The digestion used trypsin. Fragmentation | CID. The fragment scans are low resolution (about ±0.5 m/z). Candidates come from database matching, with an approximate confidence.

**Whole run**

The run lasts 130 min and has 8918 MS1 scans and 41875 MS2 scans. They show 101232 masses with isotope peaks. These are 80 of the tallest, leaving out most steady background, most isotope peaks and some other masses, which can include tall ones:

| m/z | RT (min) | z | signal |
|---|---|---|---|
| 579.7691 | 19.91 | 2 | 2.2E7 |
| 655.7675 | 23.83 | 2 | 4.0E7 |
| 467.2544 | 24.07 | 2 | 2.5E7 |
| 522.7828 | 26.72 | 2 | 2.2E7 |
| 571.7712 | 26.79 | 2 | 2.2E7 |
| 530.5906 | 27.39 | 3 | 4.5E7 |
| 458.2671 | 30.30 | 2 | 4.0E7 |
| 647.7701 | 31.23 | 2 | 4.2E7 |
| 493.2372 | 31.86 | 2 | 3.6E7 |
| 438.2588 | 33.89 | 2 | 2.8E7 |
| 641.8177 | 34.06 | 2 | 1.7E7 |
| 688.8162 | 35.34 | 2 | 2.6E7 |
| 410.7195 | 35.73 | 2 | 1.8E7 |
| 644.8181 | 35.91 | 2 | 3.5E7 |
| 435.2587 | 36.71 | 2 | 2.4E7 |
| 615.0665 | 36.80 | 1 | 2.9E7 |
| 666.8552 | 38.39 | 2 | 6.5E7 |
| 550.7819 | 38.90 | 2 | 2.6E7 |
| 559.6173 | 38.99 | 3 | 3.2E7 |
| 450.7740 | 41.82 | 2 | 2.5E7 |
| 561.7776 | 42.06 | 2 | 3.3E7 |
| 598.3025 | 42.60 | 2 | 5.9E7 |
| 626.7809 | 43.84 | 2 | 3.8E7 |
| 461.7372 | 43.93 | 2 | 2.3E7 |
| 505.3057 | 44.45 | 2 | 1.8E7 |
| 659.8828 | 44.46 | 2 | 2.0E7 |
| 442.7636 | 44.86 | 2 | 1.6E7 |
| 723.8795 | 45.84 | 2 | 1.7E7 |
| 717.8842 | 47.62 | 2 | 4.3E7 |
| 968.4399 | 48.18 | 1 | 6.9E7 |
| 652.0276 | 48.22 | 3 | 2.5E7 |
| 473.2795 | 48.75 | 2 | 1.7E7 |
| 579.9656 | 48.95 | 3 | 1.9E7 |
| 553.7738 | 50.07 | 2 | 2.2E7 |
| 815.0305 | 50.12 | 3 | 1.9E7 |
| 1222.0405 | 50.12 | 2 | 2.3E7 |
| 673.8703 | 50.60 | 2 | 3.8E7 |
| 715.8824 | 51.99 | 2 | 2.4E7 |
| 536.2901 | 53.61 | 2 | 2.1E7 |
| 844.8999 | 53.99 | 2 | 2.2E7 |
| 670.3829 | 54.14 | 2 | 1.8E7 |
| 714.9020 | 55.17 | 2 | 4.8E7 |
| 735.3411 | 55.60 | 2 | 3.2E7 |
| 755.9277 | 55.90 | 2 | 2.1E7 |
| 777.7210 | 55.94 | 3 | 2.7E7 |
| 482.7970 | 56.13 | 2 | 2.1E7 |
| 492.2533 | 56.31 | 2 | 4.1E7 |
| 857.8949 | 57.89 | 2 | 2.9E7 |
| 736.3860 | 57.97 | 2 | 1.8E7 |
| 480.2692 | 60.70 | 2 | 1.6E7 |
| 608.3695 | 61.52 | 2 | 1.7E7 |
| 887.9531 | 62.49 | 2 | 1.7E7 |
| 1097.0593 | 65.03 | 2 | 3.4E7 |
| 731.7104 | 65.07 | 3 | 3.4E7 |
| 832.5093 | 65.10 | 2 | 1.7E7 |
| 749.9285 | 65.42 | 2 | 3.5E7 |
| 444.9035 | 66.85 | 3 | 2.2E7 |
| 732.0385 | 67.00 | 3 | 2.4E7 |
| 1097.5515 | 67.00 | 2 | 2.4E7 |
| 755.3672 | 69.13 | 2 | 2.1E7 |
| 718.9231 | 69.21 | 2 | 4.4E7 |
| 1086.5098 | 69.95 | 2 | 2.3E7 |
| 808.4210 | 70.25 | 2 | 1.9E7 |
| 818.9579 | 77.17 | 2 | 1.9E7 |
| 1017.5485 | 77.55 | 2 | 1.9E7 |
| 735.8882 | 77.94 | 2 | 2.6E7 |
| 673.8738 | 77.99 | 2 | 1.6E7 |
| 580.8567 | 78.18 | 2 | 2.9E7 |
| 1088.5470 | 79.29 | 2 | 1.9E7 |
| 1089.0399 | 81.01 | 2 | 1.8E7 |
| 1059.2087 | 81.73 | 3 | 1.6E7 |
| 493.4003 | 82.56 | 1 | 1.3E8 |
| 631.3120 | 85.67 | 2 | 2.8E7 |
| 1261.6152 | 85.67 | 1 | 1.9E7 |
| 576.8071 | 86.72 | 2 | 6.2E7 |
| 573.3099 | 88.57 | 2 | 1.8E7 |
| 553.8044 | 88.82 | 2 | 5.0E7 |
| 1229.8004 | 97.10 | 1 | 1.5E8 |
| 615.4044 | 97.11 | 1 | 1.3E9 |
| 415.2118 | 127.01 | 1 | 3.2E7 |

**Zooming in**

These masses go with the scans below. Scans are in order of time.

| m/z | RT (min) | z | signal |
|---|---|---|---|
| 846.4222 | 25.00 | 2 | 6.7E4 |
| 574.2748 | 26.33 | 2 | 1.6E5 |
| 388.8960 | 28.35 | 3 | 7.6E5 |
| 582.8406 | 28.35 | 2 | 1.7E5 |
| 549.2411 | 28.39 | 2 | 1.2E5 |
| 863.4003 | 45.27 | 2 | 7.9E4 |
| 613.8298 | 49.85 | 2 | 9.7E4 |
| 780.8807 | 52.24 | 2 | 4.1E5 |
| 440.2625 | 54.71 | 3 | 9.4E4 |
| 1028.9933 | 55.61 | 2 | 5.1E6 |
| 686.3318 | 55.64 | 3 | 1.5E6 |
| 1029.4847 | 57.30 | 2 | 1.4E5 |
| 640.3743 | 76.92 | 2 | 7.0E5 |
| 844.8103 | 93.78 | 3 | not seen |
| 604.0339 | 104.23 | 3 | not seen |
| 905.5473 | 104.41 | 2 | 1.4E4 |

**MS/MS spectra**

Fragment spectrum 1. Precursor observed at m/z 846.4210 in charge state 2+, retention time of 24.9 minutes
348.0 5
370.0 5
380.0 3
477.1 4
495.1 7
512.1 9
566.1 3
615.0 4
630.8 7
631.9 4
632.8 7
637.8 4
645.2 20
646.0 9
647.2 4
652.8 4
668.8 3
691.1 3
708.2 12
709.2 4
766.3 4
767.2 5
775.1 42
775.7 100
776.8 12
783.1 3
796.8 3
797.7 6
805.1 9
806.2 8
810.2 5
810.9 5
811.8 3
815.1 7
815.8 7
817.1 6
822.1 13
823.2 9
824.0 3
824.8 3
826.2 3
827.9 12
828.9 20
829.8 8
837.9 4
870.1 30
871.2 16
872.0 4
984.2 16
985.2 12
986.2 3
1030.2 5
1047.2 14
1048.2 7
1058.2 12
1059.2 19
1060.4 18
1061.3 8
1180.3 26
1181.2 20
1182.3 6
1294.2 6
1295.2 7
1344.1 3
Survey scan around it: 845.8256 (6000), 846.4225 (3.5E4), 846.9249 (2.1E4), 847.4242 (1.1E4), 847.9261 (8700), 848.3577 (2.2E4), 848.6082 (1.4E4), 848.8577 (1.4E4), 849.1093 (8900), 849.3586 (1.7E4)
Matches: {"AAPSANPVNPQPAESNK": "99%"}
Assignments: 348.0 (y3+), 370.0 (a5+), 380.0 (b5-H2O+), 477.1 (y4+), 495.1 (b6-NH3+), 512.1 (b6+), 645.2 (y6+), 646.0 (y6+ 13C), 691.1 (b8-NH3+), 708.2 (b8+), 709.2 (b8+ 13C), 775.7 (y15++), 805.1 (b9-NH3+), 810.9 (y16++), 822.1 (b9+), 870.1 (y8+), 871.2 (y8+ 13C), 984.2 (y9+), 985.2 (y9+ 13C), 1030.2 (b11-NH3+), 1047.2 (b11+), 1048.2 (b11+ 13C), 1180.3 (y11+), 1181.2 (y11+ 13C)

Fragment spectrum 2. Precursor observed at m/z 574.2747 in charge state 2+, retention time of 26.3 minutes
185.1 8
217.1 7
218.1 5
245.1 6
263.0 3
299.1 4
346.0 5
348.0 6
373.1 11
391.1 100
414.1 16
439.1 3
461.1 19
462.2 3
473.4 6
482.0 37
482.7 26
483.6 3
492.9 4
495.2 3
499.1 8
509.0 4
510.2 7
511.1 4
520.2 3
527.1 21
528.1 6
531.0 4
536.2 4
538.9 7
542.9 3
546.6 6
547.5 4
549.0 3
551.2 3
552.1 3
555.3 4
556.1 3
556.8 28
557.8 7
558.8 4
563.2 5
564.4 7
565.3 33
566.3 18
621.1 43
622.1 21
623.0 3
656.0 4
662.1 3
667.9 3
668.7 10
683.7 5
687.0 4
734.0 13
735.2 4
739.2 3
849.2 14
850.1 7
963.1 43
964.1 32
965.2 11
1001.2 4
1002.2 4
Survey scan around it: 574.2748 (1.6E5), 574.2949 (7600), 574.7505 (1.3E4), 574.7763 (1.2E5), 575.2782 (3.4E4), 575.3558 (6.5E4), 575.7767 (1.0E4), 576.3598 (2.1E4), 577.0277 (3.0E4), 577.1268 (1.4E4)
Matches: {"AINDIC(+57.02)DQAK": "99%"}
Assignments: 185.1 (b2+), 299.1 (b3+), 346.0 (y3+), 414.1 (b4+), 461.1 (y4+), 462.2 (y4+ 13C), 482.0 (y8++), 510.2 (b5-NH3+), 527.1 (b5+), 528.1 (b5+ 13C), 565.3 (parent-H2O++), 621.1 (y5+), 622.1 (y5+ 13C), 734.0 (y6+), 735.2 (y6+ 13C), 849.2 (y7+), 850.1 (y7+ 13C), 963.1 (y8+), 964.1 (y8+ 13C), 1001.2 (b9+)

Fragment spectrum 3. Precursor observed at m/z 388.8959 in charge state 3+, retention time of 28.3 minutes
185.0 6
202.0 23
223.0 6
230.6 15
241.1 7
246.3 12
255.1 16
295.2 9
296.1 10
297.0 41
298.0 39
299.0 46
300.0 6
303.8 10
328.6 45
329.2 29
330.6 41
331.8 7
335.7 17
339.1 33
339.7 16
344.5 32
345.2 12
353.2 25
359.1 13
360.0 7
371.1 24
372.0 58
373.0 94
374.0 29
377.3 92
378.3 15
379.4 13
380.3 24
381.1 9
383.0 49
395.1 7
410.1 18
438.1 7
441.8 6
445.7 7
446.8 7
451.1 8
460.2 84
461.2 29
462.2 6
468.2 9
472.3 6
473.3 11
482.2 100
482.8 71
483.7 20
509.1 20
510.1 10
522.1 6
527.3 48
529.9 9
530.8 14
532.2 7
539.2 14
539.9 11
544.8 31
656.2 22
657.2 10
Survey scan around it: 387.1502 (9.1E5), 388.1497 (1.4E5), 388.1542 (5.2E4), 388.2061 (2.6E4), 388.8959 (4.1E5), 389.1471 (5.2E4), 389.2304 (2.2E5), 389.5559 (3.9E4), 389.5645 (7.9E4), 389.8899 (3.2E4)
Matches: {"SNAHVPVTIVK": "99%"}
Assignments: 185.0 (b2-NH3+), 202.0 (b2+), 246.3 (y2+ or b5-H2O++), 255.1 (b5++ or b3-H2O+), 303.8 (b6++), 328.6 (y6++), 353.2 (b7++), 359.1 (y3+), 383.0 (parent-H2O+++), 410.1 (b4+), 460.2 (y4+), 461.2 (y4+ 13C), 482.2 (y9++), 509.1 (b5+), 539.2 (y10++), 656.2 (y6+), 657.2 (y6+ 13C)

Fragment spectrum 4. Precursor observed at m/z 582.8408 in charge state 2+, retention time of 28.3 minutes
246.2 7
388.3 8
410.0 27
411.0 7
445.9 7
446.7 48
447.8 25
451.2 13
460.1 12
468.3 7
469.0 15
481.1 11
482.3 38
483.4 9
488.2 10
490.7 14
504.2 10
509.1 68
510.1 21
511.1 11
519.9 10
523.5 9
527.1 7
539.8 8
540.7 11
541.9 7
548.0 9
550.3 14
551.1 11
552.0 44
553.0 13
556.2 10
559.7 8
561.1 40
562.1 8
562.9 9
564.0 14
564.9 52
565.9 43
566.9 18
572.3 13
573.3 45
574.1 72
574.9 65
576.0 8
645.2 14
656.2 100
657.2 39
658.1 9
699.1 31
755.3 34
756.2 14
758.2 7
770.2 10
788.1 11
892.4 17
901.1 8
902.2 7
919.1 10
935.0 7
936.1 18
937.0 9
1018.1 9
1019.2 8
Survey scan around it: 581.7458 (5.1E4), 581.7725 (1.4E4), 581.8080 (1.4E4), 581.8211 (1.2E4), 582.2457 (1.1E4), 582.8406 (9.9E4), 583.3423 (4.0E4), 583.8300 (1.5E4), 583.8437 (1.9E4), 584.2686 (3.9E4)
The same neutral mass as scan 3, at another charge and at about the same time. Recurring here: scan 3's b4+, b5+, y4+, y6+ and y9++.
Matches: {"SNAHVPVTIVK": "99%"}
Assignments: 246.2 (y2+), 410.0 (b4+), 411.0 (b4+ 13C), 446.7 (y8++), 460.1 (y4+), 481.1 (a5+), 482.3 (y9++), 509.1 (b5+), 510.1 (b5+ 13C), 574.1 (parent-H2O++), 656.2 (y6+), 657.2 (y6+ 13C), 755.3 (y7+), 756.2 (y7+ 13C), 892.4 (y8+)

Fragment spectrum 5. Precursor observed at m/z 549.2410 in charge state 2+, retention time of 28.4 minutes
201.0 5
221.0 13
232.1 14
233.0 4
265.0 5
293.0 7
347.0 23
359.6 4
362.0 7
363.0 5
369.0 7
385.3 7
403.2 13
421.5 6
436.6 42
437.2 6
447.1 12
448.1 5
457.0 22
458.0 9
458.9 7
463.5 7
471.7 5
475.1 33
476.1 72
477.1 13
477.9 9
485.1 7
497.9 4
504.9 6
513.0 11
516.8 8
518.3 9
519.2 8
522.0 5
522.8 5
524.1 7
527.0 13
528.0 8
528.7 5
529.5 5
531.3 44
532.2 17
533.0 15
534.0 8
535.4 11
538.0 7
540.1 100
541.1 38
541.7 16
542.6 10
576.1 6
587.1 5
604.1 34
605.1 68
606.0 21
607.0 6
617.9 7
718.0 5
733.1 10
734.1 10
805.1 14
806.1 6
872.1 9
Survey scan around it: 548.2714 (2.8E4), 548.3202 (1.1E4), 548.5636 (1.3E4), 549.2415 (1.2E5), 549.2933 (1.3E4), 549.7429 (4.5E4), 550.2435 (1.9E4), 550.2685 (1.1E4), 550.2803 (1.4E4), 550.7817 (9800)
Matches: {"EYSLEEDGR": "98%"}
Assignments: 232.1 (y2+), 265.0 (a2+), 293.0 (b2+), 347.0 (y3+), 359.6 (y6++), 362.0 (b3-H2O+), 403.2 (y7++), 475.1 (b4-H2O+), 476.1 (y4+), 477.1 (y4+ 13C), 540.1 (parent-H2O++), 587.1 (y5-H2O+), 604.1 (b5-H2O+), 605.1 (y5+), 606.0 (y5+ 13C)

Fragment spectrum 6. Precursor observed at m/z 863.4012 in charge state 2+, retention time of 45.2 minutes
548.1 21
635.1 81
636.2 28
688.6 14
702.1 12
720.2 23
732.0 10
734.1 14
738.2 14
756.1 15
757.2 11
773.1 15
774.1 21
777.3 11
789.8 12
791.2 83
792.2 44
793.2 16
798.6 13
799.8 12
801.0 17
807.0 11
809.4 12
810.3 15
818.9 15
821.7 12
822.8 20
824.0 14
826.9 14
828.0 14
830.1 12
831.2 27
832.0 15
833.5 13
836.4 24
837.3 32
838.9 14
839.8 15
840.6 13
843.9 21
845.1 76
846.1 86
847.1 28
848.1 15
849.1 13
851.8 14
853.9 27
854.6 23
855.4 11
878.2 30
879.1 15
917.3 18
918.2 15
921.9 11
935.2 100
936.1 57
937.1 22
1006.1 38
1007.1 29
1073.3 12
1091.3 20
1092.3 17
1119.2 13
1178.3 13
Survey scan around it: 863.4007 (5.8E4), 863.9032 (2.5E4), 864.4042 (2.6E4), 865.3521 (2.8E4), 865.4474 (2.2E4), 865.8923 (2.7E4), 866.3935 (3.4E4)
Matches: {"SYVQELAGSGVSDEER": "99%"}
Assignments: 548.1 (y4+), 635.1 (y5+), 636.2 (y5+ 13C), 688.6 (y13++), 702.1 (b6-H2O+), 720.2 (b6+), 734.1 (y6+), 773.1 (b7-H2O+ or y7-H2O+), 774.1 (y7-NH3+ or b7-NH3+), 791.2 (y7+ or b7+), 878.2 (y8+), 879.1 (y8+ 13C), 935.2 (y9+), 936.1 (y9+ 13C), 1006.1 (y10+), 1007.1 (y10+ 13C), 1073.3 (b11-H2O+), 1091.3 (b11+), 1092.3 (b11+ 13C), 1178.3 (b12+)

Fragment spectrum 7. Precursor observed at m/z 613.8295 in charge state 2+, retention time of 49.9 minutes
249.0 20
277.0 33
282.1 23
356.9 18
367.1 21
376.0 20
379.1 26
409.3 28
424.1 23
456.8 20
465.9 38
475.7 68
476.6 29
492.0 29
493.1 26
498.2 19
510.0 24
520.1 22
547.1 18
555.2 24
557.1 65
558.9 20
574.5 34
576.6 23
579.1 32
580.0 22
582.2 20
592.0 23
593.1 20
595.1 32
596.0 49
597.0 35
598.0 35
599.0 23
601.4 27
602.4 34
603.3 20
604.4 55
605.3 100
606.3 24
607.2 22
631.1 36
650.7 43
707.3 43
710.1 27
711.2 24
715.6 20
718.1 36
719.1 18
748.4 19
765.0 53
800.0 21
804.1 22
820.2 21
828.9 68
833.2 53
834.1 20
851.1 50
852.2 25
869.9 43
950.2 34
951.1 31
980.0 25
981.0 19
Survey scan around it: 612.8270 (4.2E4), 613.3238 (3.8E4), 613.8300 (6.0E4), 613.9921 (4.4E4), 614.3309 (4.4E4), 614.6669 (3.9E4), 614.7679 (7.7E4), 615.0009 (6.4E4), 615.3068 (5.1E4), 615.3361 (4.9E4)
Matches: {"LYVGSQSLGFR": "70%"}
Assignments: 249.0 (a2+), 277.0 (b2+), 376.0 (b3+), 379.1 (y3+), 475.7 (y9++), 492.0 (y4+), 520.1 (b5+), 557.1 (y10++), 579.1 (y5+), 604.4 (parent-H2O++), 707.3 (y6+), 851.1 (y8+), 852.2 (y8+ 13C), 950.2 (y9+)

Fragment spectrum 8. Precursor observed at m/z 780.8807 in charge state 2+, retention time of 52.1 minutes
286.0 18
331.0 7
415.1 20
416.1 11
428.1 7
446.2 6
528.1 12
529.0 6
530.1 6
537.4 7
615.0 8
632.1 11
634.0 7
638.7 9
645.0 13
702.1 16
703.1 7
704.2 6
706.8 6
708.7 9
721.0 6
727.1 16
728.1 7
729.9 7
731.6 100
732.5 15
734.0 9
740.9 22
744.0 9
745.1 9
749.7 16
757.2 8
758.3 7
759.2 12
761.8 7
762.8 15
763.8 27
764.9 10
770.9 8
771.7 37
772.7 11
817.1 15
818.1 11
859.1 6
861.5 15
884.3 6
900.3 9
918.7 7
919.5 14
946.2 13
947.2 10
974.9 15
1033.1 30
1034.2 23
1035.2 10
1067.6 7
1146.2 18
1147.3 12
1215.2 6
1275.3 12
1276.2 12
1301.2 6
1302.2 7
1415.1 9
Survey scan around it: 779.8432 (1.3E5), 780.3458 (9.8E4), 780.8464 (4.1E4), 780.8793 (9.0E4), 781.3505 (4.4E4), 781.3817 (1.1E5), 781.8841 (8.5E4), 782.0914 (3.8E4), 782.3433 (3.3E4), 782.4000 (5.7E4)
Matches: {"VWEISEDGN(+0.98)GNVIK": "90%", "VWEISEDGNGN(+0.98)VIK": "5%"}
The site of the modification is ambiguous.
Assignments (top candidate): 286.0 (b2+), 415.1 (b3+), 528.1 (b4+), 615.0 (b5+), 645.0 (y6+), 702.1 (y7+), 703.1 (y7+ 13C), 731.6 (y13++), 744.0 (b6+), 771.7 (parent-H2O++), 817.1 (y8+), 859.1 (b7+), 946.2 (y9+), 1033.1 (y10+), 1034.2 (y10+ 13C), 1146.2 (y11+), 1147.3 (y11+ 13C), 1275.3 (y12+), 1301.2 (b12+)

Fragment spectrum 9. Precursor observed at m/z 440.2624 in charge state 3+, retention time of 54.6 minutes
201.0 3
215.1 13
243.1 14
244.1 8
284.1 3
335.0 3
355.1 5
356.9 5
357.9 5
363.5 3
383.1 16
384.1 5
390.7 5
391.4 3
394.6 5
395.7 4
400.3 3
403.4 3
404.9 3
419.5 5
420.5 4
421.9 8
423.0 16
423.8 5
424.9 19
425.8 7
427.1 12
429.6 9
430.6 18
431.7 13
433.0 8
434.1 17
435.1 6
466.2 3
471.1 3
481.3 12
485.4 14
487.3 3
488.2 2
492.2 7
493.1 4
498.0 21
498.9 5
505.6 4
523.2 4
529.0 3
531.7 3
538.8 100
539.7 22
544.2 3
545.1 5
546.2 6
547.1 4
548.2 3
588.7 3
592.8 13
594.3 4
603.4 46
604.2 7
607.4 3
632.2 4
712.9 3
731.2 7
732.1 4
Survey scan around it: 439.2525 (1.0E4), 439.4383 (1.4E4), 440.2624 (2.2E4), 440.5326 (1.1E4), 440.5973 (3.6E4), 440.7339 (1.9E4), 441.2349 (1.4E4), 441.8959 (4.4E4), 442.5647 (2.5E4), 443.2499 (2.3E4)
Matches: {"IEDIGALHLIPK": "98%"}
Assignments: 215.1 (a2+), 243.1 (b2+), 424.9 (y8++), 481.3 (y9++), 603.4 (y11++), 607.4 (y5+)

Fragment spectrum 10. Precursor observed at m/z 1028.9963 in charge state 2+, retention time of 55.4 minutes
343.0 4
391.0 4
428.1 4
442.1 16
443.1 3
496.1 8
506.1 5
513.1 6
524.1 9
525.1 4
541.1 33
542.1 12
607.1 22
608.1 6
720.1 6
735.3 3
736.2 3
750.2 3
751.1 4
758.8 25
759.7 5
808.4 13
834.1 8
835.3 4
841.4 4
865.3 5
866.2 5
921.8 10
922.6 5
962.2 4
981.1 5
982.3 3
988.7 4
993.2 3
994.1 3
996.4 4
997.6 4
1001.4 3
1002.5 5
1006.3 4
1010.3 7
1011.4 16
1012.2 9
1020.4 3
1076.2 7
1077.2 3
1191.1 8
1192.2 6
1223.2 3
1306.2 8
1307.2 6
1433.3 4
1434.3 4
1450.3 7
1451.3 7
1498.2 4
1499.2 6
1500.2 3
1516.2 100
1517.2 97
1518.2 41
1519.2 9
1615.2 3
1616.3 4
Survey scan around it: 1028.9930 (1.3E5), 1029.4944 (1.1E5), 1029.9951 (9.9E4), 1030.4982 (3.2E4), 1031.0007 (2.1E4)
Matches: {"VDLNVPLDDNQNITDDTR": "99%"}
Assignments: 391.0 (y3+), 442.1 (b4+), 443.1 (b4+ 13C), 506.1 (y4+), 513.1 (a5+), 524.1 (b5-NH3+), 525.1 (b5-NH3+ 13C), 541.1 (b5+), 542.1 (b5+ 13C), 607.1 (y5+), 608.1 (y5+ 13C), 720.1 (y6+), 751.1 (b7+), 758.8 (y13++), 808.4 (y14++), 834.1 (y7+), 835.3 (y7+ 13C), 865.3 (y15++), 866.2 (b8+), 921.8 (y16++), 962.2 (y8+), 981.1 (b9+), 982.3 (b9+ 13C), 1076.2 (y9+), 1191.1 (y10+), 1192.2 (y10+ 13C), 1223.2 (b11+), 1306.2 (y11+), 1307.2 (y11+ 13C), 1450.3 (b13+), 1451.3 (b13+ 13C), 1516.2 (y13+), 1517.2 (y13+ 13C)

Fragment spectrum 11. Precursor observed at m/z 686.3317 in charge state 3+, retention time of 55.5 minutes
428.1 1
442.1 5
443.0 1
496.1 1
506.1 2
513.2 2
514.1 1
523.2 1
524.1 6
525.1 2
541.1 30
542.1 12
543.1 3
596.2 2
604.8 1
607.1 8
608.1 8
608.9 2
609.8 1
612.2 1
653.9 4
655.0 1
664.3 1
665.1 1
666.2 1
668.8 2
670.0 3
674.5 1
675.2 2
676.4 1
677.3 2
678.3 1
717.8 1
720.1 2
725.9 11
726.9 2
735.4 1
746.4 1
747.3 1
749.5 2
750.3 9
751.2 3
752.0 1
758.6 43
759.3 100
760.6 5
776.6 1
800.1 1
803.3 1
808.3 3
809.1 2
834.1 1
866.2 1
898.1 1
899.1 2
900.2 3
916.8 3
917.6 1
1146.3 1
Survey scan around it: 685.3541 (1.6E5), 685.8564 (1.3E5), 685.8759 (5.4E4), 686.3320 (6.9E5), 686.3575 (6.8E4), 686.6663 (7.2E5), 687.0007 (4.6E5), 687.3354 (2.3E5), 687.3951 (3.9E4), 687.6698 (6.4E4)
Same neutral mass as scan 10, at another charge and at about the same time. The peaks in common include scan 10's b4+, b5+, y5+, y13++ and y14++.
Matches: {"VDLNVPLDDNQNITDDTR": "90%"}
Assignments: 442.1 (b4+), 443.0 (b4+ 13C), 513.2 (a5+), 524.1 (b5-NH3+), 525.1 (b5-NH3+ 13C), 541.1 (b5+), 542.1 (b5+ 13C), 607.1 (y5+), 653.9 (y11++), 725.9 (b13++), 750.3 (y13-NH3++ or y13-H2O++), 759.3 (y13++), 808.3 (y14++)

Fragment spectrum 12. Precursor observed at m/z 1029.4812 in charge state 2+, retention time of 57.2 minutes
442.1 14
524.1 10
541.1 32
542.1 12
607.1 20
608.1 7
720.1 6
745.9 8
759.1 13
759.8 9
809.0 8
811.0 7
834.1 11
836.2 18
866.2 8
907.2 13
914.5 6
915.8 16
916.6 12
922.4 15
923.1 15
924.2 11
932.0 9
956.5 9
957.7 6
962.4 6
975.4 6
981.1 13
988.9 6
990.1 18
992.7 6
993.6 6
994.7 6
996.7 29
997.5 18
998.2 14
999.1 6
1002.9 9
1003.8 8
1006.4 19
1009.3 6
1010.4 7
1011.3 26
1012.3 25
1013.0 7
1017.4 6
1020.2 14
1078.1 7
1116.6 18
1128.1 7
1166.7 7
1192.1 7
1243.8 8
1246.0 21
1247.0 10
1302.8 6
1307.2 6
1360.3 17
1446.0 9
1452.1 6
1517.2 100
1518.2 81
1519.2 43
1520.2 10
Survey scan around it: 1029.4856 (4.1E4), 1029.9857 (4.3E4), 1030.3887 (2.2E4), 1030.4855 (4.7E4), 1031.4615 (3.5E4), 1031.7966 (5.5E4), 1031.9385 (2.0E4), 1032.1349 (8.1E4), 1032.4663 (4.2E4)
Relative to scan 10, the neutral mass is about 0.97 Da heavier. The peaks in common include that scan's b4+, b5+, b8+, y5+, y6+, y7+ and y8+.
Matches: {"VDLNVPLDDN(+0.98)QNITDDTR": "90%"}
Assignments: 442.1 (b4+), 524.1 (b5-NH3+), 541.1 (b5+), 542.1 (b5+ 13C), 607.1 (y5+), 608.1 (y5+ 13C), 720.1 (y6+), 809.0 (y14++), 834.1 (y7+), 866.2 (b8+), 922.4 (y16++), 962.4 (y8+), 1020.2 (parent-H2O++), 1307.2 (y11+)

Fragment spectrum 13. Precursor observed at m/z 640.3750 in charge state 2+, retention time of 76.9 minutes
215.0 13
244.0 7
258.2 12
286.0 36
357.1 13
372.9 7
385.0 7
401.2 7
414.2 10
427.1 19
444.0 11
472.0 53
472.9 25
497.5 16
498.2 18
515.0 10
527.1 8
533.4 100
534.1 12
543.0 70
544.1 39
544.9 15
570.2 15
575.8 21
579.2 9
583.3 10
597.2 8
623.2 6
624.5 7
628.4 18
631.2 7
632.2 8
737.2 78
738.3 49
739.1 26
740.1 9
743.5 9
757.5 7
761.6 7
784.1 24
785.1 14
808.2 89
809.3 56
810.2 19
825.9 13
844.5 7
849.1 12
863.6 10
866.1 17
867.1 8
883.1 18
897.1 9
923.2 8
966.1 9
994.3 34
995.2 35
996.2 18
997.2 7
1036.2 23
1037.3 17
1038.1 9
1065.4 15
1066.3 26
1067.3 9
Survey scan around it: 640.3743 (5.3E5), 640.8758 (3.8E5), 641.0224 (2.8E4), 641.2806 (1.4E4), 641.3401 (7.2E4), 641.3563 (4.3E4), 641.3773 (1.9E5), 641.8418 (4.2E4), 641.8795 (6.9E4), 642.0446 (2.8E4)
Matches: {"DVAWAPILGLPK": "99%"}
Assignments: 215.0 (b2+), 244.0 (y2+), 286.0 (b3+), 357.1 (y3+), 414.2 (y4+), 444.0 (a4+), 472.0 (b4+), 515.0 (a5+), 527.1 (y5+), 533.4 (y10++), 543.0 (b5+), 623.2 (y6-NH3+), 631.2 (parent-H2O++), 737.2 (y7+), 808.2 (y8+), 809.3 (y8+ 13C), 866.1 (b8+), 867.1 (b8+ 13C), 923.2 (b9+), 994.3 (y9+), 1036.2 (b10+), 1037.3 (b10+ 13C), 1065.4 (y10+)

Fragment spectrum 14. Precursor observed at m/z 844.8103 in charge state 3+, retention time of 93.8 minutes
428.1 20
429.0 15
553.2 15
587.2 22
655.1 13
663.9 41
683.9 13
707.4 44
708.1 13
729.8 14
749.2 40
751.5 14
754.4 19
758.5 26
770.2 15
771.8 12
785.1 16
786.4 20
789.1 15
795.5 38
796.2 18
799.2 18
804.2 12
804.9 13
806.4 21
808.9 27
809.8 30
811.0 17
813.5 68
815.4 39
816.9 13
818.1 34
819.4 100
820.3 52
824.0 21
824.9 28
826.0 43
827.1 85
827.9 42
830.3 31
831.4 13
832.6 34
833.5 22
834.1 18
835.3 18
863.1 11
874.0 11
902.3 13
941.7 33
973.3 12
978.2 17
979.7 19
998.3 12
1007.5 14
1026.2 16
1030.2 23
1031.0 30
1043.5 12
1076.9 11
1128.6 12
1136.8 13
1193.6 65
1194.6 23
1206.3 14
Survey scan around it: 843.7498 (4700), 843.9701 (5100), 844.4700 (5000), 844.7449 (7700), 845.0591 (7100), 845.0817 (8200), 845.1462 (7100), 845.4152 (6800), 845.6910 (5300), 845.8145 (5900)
Matches: {"SPLLLPAQDAVTPLSELEAIDLVK": "35%"}
Assignments: 663.9 (y12++), 816.9 (b16++), 1030.2 (b20++), 1193.6 (b23++)

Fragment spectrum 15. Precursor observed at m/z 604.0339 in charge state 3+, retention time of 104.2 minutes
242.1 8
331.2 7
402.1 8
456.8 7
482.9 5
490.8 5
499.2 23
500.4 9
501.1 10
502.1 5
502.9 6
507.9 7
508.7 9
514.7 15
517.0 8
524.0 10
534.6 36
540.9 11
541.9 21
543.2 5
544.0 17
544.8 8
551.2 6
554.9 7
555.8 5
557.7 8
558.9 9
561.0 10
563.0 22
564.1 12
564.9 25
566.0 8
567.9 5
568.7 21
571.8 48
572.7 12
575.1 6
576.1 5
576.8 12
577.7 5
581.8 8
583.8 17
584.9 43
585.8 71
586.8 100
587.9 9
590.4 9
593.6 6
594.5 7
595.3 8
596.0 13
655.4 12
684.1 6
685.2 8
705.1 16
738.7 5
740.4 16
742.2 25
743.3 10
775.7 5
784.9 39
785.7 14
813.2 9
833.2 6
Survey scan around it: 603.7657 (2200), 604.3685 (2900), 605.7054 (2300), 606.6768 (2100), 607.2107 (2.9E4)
Matches: {"IQPVFVVDVAGAIVAALK": "99%"}
Assignments: 331.2 (y3+), 402.1 (y4+), 456.8 (y10++), 499.2 (b9++), 501.1 (y5+), 534.6 (b10++), 563.0 (b11++), 584.9 (b5+), 655.4 (b13++), 684.1 (b6+), 685.2 (y7+), 740.4 (b15++), 742.2 (y8+), 743.3 (y8+ 13C), 784.9 (y16++), 813.2 (y9+)

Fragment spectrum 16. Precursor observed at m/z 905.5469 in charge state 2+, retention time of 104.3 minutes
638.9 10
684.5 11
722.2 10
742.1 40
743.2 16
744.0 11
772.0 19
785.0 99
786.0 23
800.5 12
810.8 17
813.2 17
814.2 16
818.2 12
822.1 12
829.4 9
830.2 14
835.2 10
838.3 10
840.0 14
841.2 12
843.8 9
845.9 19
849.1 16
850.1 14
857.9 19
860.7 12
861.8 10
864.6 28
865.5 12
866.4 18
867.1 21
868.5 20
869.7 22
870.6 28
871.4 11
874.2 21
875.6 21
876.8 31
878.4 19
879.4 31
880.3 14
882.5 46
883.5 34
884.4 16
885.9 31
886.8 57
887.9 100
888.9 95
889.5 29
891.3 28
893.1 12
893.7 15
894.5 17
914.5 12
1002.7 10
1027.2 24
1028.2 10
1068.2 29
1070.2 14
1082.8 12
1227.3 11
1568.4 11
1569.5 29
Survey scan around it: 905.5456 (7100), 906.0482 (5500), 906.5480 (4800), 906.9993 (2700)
Same neutral mass as scan 15, in a different charge state and at about the same time. The peaks in common include that scan's y8+, y9+ and y16++.
Matches: {"IQPVFVVDVAGAIVAALK": "90%"}
Assignments: 742.1 (y8+), 743.2 (y8+ 13C), 785.0 (y16++), 813.2 (y9+), 1027.2 (y11+), 1028.2 (y11+ 13C), 1068.2 (b10+)

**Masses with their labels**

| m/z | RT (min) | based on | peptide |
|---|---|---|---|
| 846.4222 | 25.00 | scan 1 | AAPSANPVNPQPAESNK |
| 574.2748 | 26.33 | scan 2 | AINDIC(+57.02)DQAK |
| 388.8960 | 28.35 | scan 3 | SNAHVPVTIVK |
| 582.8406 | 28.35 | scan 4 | SNAHVPVTIVK |
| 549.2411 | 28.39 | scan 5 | EYSLEEDGR |
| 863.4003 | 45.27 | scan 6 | SYVQELAGSGVSDEER |
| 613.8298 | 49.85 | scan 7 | LYVGSQSLGFR (uncertain) |
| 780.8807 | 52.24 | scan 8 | VWEISEDGN(+0.98)GNVIK (site uncertain) |
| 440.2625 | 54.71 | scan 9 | IEDIGALHLIPK |
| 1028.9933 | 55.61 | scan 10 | VDLNVPLDDNQNITDDTR |
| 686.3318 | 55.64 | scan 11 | VDLNVPLDDNQNITDDTR |
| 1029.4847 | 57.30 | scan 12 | VDLNVPLDDN(+0.98)QNITDDTR |
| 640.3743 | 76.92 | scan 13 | DVAWAPILGLPK |
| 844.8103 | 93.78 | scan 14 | SPLLLPAQDAVTPLSELEAIDLVK (only a guess) |
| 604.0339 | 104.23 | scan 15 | IQPVFVVDVAGAIVAALK |
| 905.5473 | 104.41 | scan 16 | IQPVFVVDVAGAIVAALK |